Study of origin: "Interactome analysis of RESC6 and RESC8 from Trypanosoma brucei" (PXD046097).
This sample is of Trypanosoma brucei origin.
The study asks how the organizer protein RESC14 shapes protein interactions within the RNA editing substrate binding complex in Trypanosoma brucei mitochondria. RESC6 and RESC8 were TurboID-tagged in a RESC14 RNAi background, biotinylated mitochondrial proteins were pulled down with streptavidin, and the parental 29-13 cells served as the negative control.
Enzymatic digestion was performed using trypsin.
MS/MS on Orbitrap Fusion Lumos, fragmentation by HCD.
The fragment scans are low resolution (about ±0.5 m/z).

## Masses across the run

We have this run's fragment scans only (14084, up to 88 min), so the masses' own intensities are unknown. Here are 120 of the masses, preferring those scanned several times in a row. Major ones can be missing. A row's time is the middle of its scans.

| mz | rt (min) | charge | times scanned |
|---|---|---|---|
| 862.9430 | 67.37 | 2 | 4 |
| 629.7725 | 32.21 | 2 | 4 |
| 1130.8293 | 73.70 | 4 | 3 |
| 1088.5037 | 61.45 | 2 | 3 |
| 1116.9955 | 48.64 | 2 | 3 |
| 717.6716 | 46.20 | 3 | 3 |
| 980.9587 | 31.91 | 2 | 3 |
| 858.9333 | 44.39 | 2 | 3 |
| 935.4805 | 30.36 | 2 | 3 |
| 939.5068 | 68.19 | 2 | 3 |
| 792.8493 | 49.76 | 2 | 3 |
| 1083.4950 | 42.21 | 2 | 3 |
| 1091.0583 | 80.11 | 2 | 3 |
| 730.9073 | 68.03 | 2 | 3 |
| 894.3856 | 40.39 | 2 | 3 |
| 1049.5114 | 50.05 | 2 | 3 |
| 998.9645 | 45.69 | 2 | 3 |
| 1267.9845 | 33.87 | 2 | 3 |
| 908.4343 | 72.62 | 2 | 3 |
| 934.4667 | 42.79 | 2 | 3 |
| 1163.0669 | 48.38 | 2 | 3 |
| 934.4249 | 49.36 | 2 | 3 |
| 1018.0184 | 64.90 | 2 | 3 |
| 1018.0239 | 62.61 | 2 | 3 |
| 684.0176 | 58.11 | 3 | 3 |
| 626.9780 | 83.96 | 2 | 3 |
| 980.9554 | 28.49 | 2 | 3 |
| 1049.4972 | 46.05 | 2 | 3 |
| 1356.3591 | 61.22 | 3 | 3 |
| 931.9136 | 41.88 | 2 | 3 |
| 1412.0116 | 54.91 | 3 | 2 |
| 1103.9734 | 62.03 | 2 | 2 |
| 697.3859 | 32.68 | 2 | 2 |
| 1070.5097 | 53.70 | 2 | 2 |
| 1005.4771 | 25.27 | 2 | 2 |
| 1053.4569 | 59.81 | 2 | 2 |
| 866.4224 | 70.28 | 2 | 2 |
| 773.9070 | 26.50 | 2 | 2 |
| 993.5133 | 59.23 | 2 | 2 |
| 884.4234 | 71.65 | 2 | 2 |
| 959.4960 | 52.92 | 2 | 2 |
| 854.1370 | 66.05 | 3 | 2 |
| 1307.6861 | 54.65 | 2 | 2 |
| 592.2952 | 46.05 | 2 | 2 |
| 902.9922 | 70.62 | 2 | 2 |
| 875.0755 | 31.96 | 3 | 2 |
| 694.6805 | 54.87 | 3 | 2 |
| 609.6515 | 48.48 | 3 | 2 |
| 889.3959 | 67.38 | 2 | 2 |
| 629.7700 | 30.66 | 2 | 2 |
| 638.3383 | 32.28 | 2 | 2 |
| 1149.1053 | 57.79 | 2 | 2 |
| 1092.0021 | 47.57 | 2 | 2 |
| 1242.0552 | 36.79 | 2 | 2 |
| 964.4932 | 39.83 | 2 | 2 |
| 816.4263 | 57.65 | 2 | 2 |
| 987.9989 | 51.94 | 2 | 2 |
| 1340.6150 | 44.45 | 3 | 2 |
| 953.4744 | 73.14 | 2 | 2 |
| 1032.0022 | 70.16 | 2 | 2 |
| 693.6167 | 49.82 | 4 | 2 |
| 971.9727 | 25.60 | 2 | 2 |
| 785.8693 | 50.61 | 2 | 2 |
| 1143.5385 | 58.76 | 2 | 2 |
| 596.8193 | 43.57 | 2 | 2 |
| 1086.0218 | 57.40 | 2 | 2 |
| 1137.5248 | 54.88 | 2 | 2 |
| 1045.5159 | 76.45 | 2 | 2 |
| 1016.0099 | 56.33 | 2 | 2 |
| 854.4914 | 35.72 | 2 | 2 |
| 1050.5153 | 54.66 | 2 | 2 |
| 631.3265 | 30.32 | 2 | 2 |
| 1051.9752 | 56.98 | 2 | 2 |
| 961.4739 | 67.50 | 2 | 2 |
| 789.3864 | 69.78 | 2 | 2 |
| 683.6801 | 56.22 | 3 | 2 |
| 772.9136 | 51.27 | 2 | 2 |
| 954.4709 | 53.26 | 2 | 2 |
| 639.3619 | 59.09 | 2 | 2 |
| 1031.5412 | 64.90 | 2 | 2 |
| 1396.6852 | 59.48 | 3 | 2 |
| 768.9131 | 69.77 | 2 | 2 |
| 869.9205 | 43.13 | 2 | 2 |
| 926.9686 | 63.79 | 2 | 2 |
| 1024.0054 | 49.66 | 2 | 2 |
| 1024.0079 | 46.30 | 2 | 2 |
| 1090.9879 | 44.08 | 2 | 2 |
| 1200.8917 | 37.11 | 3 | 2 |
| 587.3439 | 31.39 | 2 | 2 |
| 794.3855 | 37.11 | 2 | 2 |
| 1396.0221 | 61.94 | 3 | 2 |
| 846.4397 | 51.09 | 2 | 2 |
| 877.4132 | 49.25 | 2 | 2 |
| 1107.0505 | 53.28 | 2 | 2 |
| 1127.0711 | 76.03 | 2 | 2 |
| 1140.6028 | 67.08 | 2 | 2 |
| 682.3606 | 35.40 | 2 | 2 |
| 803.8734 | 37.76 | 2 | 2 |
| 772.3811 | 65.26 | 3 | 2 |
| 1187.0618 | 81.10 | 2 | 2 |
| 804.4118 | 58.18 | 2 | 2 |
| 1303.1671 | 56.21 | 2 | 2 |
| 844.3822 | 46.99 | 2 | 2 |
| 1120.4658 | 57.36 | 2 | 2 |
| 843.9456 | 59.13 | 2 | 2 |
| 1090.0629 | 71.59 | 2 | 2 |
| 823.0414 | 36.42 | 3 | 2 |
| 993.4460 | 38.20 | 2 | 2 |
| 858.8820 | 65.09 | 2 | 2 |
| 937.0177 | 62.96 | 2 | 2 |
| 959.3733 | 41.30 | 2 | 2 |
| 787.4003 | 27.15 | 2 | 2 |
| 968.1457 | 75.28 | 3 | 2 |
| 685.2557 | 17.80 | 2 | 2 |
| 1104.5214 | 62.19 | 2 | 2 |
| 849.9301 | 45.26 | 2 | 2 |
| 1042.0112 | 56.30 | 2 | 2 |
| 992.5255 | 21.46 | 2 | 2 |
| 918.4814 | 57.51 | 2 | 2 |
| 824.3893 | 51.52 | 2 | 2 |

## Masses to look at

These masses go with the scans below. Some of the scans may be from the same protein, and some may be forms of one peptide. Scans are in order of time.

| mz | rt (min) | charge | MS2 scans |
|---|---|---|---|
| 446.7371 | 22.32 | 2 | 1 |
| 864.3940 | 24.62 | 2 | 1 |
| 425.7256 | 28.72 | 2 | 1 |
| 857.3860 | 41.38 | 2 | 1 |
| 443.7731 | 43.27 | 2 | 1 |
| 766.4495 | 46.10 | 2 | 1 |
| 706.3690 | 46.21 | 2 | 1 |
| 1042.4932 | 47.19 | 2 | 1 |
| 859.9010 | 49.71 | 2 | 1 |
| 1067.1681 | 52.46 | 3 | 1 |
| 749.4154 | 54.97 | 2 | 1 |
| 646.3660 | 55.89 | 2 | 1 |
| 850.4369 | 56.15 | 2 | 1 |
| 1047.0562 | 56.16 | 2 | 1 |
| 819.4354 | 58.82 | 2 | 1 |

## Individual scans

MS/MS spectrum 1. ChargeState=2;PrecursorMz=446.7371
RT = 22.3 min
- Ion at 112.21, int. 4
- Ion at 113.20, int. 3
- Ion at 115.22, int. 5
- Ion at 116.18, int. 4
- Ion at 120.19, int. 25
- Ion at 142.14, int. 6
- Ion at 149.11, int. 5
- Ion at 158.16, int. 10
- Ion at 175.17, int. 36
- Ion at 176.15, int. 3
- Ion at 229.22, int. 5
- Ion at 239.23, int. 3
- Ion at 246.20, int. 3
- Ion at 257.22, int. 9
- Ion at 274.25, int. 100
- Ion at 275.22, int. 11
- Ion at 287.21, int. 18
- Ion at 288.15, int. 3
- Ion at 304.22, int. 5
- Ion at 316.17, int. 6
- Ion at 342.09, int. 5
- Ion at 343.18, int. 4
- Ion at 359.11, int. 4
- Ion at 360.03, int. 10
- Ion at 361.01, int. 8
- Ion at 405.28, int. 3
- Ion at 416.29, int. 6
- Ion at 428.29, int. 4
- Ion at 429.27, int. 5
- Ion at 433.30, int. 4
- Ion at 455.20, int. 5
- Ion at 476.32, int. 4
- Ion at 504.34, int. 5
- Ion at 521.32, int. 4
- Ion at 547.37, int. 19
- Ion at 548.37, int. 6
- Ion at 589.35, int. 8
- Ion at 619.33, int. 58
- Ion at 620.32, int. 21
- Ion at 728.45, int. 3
Interpreted peaks: 274.25 = y(2); 619.33 = b(5); 175.17 = y(1); 620.32 = b(5) isotope; 287.21 = b(2)-NH3; 158.16 = y(1)-NH3; 360.03 = b(6)++; 257.22 = y(2)-NH3; 589.35 = y(5); 416.29 = b(3)-NH3; 304.22 = b(2); 504.34 = b(4); 476.32 = a(4); 433.30 = b(3); 728.45 = y(6)-NH3; 405.28 = a(3)
Sequence: FREADVR (very strong, 99%)

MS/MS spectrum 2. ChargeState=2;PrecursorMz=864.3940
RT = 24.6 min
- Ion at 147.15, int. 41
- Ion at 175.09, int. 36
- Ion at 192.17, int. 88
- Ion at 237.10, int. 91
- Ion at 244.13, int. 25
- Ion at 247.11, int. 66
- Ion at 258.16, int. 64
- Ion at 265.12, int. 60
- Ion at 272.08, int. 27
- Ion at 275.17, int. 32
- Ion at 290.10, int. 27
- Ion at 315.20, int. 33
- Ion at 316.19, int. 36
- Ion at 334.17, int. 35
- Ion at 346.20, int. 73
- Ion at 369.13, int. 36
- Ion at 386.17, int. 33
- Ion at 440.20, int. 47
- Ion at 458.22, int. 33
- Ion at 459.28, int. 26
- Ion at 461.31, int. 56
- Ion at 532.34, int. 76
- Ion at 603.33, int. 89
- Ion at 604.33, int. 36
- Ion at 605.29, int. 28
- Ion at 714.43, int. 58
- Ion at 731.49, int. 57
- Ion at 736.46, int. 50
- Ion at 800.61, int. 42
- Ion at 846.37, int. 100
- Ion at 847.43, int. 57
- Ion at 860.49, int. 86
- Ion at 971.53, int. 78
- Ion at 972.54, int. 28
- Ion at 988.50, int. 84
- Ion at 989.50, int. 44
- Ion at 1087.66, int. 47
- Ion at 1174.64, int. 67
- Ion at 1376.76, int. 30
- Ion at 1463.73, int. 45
Interpreted peaks: 237.10 = a(2); 603.33 = y(6); 860.49 = y(8); 988.50 = y(9); 532.34 = y(5); 346.20 = y(3); 1174.64 = y(11); 247.11 = b(2)-H2O; 265.12 = b(2); 731.49 = y(7); 461.31 = y(4); 1087.66 = y(10); 1463.73 = y(14); 989.50 = y(9) isotope; 147.15 = y(1); 604.33 = y(6) isotope; 334.17 = b(3)-H2O; 275.17 = y(2); 1376.76 = y(13)
Sequence: YTSSDSVQEQAADAQK (very strong, 99%)

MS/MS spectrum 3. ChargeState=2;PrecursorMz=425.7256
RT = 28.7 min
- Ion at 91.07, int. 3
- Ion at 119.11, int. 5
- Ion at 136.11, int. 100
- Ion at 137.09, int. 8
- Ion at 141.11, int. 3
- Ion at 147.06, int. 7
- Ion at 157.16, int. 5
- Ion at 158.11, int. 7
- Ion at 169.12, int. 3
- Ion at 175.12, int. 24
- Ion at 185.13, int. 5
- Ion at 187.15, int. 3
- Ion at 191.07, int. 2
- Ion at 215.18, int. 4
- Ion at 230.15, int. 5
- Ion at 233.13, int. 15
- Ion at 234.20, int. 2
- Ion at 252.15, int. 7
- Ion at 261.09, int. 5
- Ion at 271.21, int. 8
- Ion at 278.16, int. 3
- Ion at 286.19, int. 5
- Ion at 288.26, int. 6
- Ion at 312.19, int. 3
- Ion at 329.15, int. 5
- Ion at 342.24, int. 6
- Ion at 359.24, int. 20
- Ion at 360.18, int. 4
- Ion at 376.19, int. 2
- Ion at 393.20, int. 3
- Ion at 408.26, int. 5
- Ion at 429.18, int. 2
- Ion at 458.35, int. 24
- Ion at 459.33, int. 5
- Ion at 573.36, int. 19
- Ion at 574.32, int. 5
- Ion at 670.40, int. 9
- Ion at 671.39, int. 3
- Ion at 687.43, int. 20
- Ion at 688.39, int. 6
Interpreted peaks: 458.35 = y(4); 175.12 = y(1); 359.24 = y(3); 687.43 = y(6); 573.36 = y(5); 670.40 = y(6)-NH3; 271.21 = y(2)-NH3; 158.11 = y(1)-NH3; 688.39 = y(6) isotope; 342.24 = y(3)-NH3; 288.26 = y(2); 459.33 = y(4) isotope; 157.16 = y(1)-H2O; 574.32 = y(5) isotope; 261.09 = b(2)-NH3; 360.18 = y(3) isotope; 278.16 = b(2); 671.39 = y(6)-NH3 isotope; 393.20 = b(3); 376.19 = b(3)-NH3
Sequence: YNDVALR (very strong, 99%)

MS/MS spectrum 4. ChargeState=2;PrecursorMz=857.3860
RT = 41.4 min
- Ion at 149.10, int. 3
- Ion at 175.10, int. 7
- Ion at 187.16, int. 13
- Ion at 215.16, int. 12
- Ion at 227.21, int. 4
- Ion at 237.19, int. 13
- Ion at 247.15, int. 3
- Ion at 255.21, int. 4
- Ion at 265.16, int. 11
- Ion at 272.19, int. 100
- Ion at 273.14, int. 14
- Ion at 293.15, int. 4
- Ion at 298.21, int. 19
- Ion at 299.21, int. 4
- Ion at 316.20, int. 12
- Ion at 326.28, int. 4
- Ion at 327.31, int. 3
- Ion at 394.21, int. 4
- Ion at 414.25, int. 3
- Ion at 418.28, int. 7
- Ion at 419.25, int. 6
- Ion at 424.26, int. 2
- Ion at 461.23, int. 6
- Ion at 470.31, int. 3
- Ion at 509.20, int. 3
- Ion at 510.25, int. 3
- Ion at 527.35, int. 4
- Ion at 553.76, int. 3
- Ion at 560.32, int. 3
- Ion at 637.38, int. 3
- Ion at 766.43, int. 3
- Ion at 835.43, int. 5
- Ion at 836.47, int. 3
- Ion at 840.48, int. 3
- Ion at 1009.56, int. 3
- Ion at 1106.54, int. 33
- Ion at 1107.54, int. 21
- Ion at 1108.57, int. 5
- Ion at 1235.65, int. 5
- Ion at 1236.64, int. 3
Interpreted peaks: 272.19 = y(2); 1106.54 = y(10); 1107.54 = y(10) isotope; 298.21 = b(3)-H2O; 187.16 = a(2); 316.20 = b(3); 215.16 = b(2); 175.10 = y(1); 461.23 = b(4)-H2O; 1235.65 = y(11); 255.21 = y(2)-NH3; 766.43 = y(6); 1236.64 = y(11) isotope; 637.38 = y(5); 553.76 = y(10)++; 1009.56 = y(9); 424.26 = y(7)-H2O++
Sequence: DVTYEPSGVESYDPR (very strong, 99%)

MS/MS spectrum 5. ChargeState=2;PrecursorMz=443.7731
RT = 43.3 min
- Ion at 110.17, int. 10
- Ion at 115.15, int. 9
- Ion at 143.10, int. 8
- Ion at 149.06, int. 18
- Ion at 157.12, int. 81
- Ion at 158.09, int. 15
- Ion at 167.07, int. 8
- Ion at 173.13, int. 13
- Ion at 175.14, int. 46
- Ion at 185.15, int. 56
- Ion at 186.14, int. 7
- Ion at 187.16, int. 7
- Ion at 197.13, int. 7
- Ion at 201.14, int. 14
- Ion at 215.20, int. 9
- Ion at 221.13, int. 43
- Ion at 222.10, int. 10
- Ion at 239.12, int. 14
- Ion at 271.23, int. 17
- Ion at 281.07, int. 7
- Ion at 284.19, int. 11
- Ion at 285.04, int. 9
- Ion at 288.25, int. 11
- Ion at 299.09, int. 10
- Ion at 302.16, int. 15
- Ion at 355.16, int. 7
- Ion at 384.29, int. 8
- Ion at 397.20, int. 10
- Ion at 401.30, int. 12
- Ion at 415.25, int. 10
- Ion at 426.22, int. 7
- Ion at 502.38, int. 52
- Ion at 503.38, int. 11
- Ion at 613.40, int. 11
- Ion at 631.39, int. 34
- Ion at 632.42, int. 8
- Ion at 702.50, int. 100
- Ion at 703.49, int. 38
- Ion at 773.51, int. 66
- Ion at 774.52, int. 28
Interpreted peaks: 702.50 = y(6); 157.12 = a(2); 773.51 = y(7); 185.15 = b(2); 502.38 = y(4); 175.14 = y(1); 703.49 = y(6) isotope; 631.39 = y(5); 774.52 = y(7) isotope; 271.23 = y(2)-NH3; 401.30 = y(3); 288.25 = y(2); 503.38 = y(4) isotope; 613.40 = y(5)-H2O; 632.42 = y(5) isotope; 167.07 = b(2)-H2O; 384.29 = y(3)-NH3
Sequence: LAAETLLR (very strong, 99%)

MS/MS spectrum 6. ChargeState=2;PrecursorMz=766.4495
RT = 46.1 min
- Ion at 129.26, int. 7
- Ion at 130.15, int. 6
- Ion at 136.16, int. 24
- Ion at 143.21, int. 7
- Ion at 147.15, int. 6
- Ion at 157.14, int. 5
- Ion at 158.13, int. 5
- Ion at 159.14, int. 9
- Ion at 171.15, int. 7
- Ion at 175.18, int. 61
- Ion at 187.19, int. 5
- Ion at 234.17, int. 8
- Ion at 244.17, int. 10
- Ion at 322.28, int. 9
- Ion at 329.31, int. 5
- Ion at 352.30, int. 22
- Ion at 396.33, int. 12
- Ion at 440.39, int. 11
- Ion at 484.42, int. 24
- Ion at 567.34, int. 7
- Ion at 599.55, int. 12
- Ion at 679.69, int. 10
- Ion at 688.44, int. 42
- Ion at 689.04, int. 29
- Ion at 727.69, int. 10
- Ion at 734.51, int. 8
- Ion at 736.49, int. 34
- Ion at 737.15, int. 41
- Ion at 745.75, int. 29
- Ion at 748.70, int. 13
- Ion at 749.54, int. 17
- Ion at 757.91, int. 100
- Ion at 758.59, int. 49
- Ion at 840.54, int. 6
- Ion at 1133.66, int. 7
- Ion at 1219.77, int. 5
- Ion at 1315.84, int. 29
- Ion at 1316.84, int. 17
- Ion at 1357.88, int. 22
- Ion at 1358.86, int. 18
Interpreted peaks: 757.91 = prec-H2O++; 175.18 = y(1); 136.16 = imm. Y; 484.42 = y(4)-NH3; 1357.88 = b(13); 1358.86 = b(13) isotope; 396.33 = b(5)-H2O; 679.69 = b(13)++; 244.17 = b(3); 159.14 = a(2); 187.19 = b(2); 157.14 = y(1)-H2O; 329.31 = a(4)
Sequence: SVGIGAYLNRIGRR (weak, 60%)

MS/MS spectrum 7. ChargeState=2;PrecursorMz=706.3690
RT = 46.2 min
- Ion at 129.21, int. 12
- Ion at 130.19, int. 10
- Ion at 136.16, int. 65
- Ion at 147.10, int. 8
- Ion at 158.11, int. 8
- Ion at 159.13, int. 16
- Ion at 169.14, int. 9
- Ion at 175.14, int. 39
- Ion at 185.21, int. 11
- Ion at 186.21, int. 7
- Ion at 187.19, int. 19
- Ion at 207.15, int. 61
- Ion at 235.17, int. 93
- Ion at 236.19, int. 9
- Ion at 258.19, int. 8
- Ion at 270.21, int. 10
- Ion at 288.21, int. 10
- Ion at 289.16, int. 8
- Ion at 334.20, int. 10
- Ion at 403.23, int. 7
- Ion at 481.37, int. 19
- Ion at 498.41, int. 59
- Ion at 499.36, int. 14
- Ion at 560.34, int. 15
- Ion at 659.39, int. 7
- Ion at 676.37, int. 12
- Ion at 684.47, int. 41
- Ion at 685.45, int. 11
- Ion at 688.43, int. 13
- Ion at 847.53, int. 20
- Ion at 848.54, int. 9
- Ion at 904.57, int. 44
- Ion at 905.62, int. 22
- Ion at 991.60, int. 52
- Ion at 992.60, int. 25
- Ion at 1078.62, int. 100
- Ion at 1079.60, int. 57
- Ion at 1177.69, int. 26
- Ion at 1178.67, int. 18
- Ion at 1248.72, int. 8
Interpreted peaks: 1078.62 = y(10); 235.17 = b(2); 207.15 = a(2); 498.41 = y(4); 1079.60 = y(10) isotope; 991.60 = y(9); 904.57 = y(8); 684.47 = y(6); 175.14 = y(1); 1177.69 = y(11); 992.60 = y(9) isotope; 905.62 = y(8) isotope; 847.53 = y(7); 481.37 = y(4)-NH3; 1178.67 = y(11) isotope; 499.36 = y(4) isotope; 685.45 = y(6) isotope; 334.20 = b(3); 270.21 = y(2)-H2O; 288.21 = y(2); 848.54 = y(7) isotope; 158.11 = y(1)-NH3; 1248.72 = y(12); 403.23 = b(4)-H2O
Sequence: YAVSSGYGEPLIR (very strong, 99%)

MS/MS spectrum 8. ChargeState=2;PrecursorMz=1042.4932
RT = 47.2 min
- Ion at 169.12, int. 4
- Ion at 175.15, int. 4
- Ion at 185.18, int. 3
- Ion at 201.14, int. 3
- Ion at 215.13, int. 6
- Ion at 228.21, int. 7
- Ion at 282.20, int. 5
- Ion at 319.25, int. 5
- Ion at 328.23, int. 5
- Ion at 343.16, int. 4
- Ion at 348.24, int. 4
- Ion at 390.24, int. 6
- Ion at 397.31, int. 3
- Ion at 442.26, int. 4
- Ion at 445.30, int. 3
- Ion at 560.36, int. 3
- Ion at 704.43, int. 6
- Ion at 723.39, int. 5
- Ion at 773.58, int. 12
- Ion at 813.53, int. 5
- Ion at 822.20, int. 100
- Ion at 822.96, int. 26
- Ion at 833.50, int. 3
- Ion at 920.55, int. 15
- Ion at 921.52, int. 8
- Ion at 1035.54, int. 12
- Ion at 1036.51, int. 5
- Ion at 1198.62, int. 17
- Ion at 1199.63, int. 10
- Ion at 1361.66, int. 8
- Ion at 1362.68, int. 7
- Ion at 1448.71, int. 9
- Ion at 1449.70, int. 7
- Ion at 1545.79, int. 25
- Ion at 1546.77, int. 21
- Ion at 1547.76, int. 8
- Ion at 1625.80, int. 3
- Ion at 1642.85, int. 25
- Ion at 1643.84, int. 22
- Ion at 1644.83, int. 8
Interpreted peaks: 822.20 = y(15)++; 1545.79 = y(14); 1642.85 = y(15); 1643.84 = y(15) isotope; 1546.77 = y(14) isotope; 1198.62 = y(11); 920.55 = y(9); 1035.54 = y(10); 773.58 = y(14)++; 1199.63 = y(11) isotope; 1448.71 = y(13); 921.52 = y(9) isotope; 1361.66 = y(12); 390.24 = y(4); 215.13 = b(2); 704.43 = y(7); 723.39 = b(7); 319.25 = y(3); 328.23 = b(3); 1036.51 = y(10) isotope; 442.26 = b(4); 175.15 = y(1); 833.50 = y(8); 1625.80 = y(15)-NH3
Sequence: VDINPPSYYDSESNIAGSR (very strong, 99%)

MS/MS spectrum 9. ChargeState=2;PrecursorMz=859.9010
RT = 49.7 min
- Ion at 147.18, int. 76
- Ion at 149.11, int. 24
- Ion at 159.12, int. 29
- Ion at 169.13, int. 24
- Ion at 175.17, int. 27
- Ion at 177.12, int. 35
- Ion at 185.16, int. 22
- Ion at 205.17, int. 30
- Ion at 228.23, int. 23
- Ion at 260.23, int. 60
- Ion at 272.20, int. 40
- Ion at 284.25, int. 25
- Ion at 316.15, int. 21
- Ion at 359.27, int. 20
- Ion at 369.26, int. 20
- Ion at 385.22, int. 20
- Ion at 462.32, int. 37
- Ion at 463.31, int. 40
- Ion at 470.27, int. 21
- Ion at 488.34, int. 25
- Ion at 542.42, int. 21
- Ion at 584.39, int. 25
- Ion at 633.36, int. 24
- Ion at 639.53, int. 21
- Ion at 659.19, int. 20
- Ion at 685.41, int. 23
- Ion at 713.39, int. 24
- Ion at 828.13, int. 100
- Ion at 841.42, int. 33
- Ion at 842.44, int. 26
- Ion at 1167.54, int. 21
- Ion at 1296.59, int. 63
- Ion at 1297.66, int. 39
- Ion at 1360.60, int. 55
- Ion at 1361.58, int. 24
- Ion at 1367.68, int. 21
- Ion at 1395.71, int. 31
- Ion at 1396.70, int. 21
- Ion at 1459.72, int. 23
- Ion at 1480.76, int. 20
Interpreted peaks: 147.18 = y(1); 260.23 = y(2); 1360.60 = b(12); 177.12 = a(2); 205.17 = b(2); 488.34 = y(4); 1361.58 = b(12) isotope; 1459.72 = b(13); 470.27 = y(4)-H2O; 359.27 = y(3)
Sequence: GFSGGMRDM[Oxidation]FEEVLK (weak, 60%); or GFSGGM[Oxidation]RDMFEEVLK (very weak, 25%)

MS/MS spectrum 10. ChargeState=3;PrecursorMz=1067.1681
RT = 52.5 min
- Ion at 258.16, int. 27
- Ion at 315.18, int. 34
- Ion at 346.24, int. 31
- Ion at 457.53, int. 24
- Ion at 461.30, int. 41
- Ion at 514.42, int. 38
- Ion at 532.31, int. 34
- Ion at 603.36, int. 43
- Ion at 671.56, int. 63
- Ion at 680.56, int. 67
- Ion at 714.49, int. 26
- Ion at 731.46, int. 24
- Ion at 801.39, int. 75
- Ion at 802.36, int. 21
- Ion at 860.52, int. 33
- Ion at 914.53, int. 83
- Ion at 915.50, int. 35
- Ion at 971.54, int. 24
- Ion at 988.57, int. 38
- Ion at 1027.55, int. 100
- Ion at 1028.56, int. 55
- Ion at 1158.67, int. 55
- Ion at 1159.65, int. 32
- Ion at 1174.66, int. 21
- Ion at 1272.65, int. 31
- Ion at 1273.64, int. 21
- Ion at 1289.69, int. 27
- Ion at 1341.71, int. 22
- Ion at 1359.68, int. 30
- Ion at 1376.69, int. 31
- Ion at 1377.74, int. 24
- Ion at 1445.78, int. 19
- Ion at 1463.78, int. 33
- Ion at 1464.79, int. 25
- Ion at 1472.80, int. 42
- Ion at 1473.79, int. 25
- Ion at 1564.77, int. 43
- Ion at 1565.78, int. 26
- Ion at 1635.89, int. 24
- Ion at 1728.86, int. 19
Compared with scan 2, this peptide measures about 1471.71 Da heavier. The peaks in common include that scan's y(4), y(5), y(6), y(7), y(8), y(9), y(11) and y(13).
Interpreted peaks: 1027.55 = b(9); 914.53 = b(8); 801.39 = b(7); 680.56 = b(12)++; 1028.56 = b(9) isotope; 1158.67 = b(10); 603.36 = y(6); 1564.77 = y(15); 1472.80 = b(13); 461.30 = y(4); 514.42 = b(9)++; 988.57 = y(9); 915.50 = b(8) isotope; 532.31 = y(5); 860.52 = y(8); 1159.65 = b(10) isotope; 1376.69 = y(13); 346.24 = y(3); 1272.65 = b(11); 1359.68 = b(12); 258.16 = y(2)-NH3; 1289.69 = y(12); 714.49 = y(7)-NH3; 1565.78 = y(15) isotope; 1473.79 = b(13) isotope; 457.53 = b(8)++; 731.46 = y(7); 1635.89 = b(14); 971.54 = y(9)-NH3; 1377.74 = y(13) isotope; 1341.71 = b(12)-H2O; 1174.66 = y(11); 802.36 = b(7) isotope; 1273.64 = b(11) isotope; 1445.78 = y(14)-H2O
Sequence: RAQNSEDILMNSLYTSSDSVQEQAADAQK (very strong, 99%)

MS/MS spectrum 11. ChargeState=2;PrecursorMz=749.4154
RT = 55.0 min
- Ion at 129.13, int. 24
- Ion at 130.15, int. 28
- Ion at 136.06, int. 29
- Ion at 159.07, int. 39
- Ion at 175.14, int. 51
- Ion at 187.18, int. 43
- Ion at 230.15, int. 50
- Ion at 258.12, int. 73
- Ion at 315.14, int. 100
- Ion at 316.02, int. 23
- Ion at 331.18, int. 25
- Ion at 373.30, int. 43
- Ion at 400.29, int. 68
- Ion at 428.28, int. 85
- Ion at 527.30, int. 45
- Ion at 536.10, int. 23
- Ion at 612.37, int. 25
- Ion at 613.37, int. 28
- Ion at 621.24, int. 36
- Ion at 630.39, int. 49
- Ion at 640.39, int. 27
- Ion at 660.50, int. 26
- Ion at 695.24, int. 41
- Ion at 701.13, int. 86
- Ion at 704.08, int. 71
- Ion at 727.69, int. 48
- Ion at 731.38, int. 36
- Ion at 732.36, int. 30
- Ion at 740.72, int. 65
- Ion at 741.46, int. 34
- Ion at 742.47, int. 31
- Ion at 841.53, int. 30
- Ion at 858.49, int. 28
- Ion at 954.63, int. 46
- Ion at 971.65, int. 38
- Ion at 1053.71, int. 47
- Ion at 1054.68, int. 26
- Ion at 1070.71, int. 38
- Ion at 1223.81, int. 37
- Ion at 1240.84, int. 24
Interpreted peaks: 315.14 = b(3); 701.13 = y(12)++; 428.28 = b(4); 258.12 = b(2); 740.72 = prec-H2O++; 175.14 = y(1); 230.15 = a(2); 630.39 = y(5); 527.30 = b(5); 373.30 = y(3); 971.65 = y(8); 1070.71 = y(9); 621.24 = y(11)++; 841.53 = y(7)-NH3; 613.37 = y(5)-NH3; 858.49 = y(7); 640.39 = b(6); 1240.84 = y(11); 536.10 = y(9)++
Sequence: PC[Carbamidomethyl]GIVLVETRPTR (very strong, 99%)

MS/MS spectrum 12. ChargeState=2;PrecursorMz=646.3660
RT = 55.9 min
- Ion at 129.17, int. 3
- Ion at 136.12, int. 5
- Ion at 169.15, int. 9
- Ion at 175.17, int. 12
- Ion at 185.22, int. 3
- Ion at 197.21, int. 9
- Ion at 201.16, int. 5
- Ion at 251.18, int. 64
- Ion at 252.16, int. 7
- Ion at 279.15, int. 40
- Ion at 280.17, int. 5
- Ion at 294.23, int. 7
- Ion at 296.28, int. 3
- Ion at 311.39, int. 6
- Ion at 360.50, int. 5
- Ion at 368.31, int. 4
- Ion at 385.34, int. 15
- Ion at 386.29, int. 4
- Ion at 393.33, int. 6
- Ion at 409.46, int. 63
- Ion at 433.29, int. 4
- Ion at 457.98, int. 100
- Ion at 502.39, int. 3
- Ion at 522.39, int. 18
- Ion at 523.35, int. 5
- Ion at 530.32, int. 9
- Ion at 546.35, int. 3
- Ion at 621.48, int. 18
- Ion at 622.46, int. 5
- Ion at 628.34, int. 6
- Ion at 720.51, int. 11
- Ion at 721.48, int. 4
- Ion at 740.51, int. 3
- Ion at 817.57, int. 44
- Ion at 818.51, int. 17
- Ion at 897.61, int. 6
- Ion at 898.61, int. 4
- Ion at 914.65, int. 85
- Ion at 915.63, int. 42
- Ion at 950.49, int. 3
Interpreted peaks: 457.98 = y(8)++; 914.65 = y(8); 251.18 = a(2); 409.46 = y(7)++; 817.57 = y(7); 915.63 = y(8) isotope; 279.15 = b(2); 621.48 = y(5); 522.39 = y(4); 818.51 = y(7) isotope; 385.34 = y(3); 175.17 = y(1); 720.51 = y(6); 311.39 = y(5)++; 897.61 = y(8)-NH3; 136.12 = imm. Y; 622.46 = y(5) isotope; 523.35 = y(4) isotope; 386.29 = y(3) isotope; 721.48 = y(6) isotope; 898.61 = y(8)-NH3 isotope; 368.31 = y(3)-NH3
Sequence: DYVPPVVHPLR (very strong, 99%)

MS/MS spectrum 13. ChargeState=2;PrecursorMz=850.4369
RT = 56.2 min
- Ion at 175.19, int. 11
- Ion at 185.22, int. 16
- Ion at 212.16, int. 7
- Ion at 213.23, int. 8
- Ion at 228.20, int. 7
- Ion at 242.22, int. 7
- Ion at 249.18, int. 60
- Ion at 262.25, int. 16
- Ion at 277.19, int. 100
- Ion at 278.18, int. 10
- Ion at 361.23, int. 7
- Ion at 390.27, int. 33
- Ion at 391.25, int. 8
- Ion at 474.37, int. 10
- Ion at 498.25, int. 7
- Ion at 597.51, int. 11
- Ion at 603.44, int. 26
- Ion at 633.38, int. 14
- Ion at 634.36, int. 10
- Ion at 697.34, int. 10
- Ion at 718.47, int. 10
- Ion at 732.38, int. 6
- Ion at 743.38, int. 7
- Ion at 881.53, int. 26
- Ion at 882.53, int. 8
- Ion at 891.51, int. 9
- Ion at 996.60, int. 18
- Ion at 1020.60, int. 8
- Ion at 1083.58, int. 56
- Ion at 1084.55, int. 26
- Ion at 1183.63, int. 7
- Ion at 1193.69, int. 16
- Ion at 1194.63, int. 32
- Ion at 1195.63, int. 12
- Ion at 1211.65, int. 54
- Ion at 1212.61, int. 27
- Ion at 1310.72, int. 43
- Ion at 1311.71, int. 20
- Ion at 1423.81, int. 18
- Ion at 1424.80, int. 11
Interpreted peaks: 277.19 = b(2); 249.18 = a(2); 1083.58 = y(9); 1211.65 = y(10); 1310.72 = y(11); 390.27 = b(3); 1194.63 = y(10)-NH3; 1212.61 = y(10) isotope; 881.53 = y(7); 603.44 = y(5); 1084.55 = y(9) isotope; 1311.71 = y(11) isotope; 996.60 = y(8); 1423.81 = y(12); 262.25 = y(2); 1193.69 = y(10)-H2O; 1195.63 = y(10)-NH3 isotope; 175.19 = y(1); 597.51 = y(10)-H2O++; 1424.80 = y(12) isotope; 474.37 = y(4); 718.47 = y(6); 882.53 = y(7) isotope; 391.25 = b(3) isotope; 361.23 = y(3)
Sequence: LYLVQSDYDELVSR (very strong, 99%)

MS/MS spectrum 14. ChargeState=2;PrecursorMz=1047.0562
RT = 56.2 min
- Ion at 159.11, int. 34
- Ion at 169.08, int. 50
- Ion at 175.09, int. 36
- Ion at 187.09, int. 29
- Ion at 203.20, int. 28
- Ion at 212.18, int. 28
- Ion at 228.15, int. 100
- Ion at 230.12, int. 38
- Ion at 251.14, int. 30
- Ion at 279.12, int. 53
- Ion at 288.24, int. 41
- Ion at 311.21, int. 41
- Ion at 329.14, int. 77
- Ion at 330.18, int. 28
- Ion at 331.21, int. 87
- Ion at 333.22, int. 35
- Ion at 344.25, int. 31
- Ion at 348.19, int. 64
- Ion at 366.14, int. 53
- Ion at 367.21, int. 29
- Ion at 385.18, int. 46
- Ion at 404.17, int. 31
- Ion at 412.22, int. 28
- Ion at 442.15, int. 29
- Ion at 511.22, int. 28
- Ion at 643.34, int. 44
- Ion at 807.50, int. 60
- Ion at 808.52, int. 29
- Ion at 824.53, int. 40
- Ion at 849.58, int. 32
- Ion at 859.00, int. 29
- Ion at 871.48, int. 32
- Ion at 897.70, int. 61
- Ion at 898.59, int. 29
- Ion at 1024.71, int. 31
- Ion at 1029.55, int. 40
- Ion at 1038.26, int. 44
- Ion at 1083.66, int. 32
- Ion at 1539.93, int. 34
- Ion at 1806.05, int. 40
Interpreted peaks: 1038.26 = prec-H2O++; 288.24 = y(2); 1806.05 = b(15); 824.53 = y(7); 175.09 = y(1); 859.00 = y(14)++
Sequence: VYNC[Carbamidomethyl]PVFIYIPPRGELR (strong, 90%)

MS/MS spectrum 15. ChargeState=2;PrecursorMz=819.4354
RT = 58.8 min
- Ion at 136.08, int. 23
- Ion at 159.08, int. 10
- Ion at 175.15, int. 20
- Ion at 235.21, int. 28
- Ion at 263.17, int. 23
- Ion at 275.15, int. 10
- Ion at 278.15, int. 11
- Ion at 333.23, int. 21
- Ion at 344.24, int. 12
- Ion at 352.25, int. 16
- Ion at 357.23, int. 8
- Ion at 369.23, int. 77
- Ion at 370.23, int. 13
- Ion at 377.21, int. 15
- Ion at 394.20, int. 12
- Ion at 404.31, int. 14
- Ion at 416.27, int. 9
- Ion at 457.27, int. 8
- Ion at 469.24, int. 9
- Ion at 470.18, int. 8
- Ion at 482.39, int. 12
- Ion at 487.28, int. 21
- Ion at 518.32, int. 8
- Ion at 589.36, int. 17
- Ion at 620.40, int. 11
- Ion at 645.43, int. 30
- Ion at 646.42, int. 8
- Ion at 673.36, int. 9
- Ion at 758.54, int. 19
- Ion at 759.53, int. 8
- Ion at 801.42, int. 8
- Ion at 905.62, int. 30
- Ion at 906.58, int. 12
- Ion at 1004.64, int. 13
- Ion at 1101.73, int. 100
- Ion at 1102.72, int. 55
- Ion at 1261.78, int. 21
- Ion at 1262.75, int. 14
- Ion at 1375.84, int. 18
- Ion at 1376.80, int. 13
Interpreted peaks: 1101.73 = y(9); 369.23 = y(3); 1102.72 = y(9) isotope; 905.62 = y(7); 645.43 = y(5); 235.21 = a(2); 263.17 = b(2); 136.08 = imm. Y; 1261.78 = y(10); 175.15 = y(1); 758.54 = y(6); 1375.84 = y(11); 352.25 = y(3)-NH3; 377.21 = b(3); 1262.75 = y(10) isotope; 370.23 = y(3) isotope; 1376.80 = y(11) isotope; 1004.64 = y(8); 482.39 = y(4); 906.58 = y(7) isotope; 759.53 = y(6) isotope; 646.42 = y(5) isotope
Sequence: VYNC[Carbamidomethyl]PVFIYIPPR (very strong, 99%)

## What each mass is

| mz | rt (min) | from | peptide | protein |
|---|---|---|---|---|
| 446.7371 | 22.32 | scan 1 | FREADVR | Tb08.10K10.720 |
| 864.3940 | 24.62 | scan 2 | YTSSDSVQEQAADAQK | Tb08.10K10.720 |
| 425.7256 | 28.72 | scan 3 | YNDVALR | Tb08.10K10.720 |
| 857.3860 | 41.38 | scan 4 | DVTYEPSGVESYDPR | Tb08.10K10.720 |
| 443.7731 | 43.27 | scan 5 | LAAETLLR | Tb08.10K10.720 |
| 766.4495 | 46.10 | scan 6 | SVGIGAYLNRIGRR (uncertain) | Tb08.10K10.720, if the peptide is right |
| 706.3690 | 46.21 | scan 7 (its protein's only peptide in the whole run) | YAVSSGYGEPLIR | CAAX prenyl protease (Q38E89) (rests on one peptide) |
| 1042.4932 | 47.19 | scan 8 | VDINPPSYYDSESNIAGSR | Tb08.10K10.720 |
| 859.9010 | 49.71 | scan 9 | GFSGGMRDM[Oxidation]FEEVLK (site uncertain) | Tb08.10K10.720 |
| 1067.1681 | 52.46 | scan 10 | RAQNSEDILMNSLYTSSDSVQEQAADAQK | Tb08.10K10.720 |
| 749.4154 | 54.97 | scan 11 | PC[Carbamidomethyl]GIVLVETRPTR | Tb08.10K10.720 |
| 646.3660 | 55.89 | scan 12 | DYVPPVVHPLR | Tb08.10K10.720 |
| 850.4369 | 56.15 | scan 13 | LYLVQSDYDELVSR | Tb08.10K10.720 |
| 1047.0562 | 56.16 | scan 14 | VYNC[Carbamidomethyl]PVFIYIPPRGELR | Tb08.10K10.720 |
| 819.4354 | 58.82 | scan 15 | VYNC[Carbamidomethyl]PVFIYIPPR | Tb08.10K10.720 |

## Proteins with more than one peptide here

- Scans 1, 2, 3, 4, 5, 8, 9, 10, 11, 12, 13, 14 and 15: 13 peptides of Acetyl-CoA carboxylase, putative (Tb08.10K10.720, Q57YR7). These scans cover residues 1337-1365, 1505-1523, 1595-1608, 1743-1750, 1753-1763, 1780-1794, 1834-1846, 1900-1914, 1925-1941, 1981-1987 and 2016-2022 of its 2181 residues. Scan 6 may belong here too.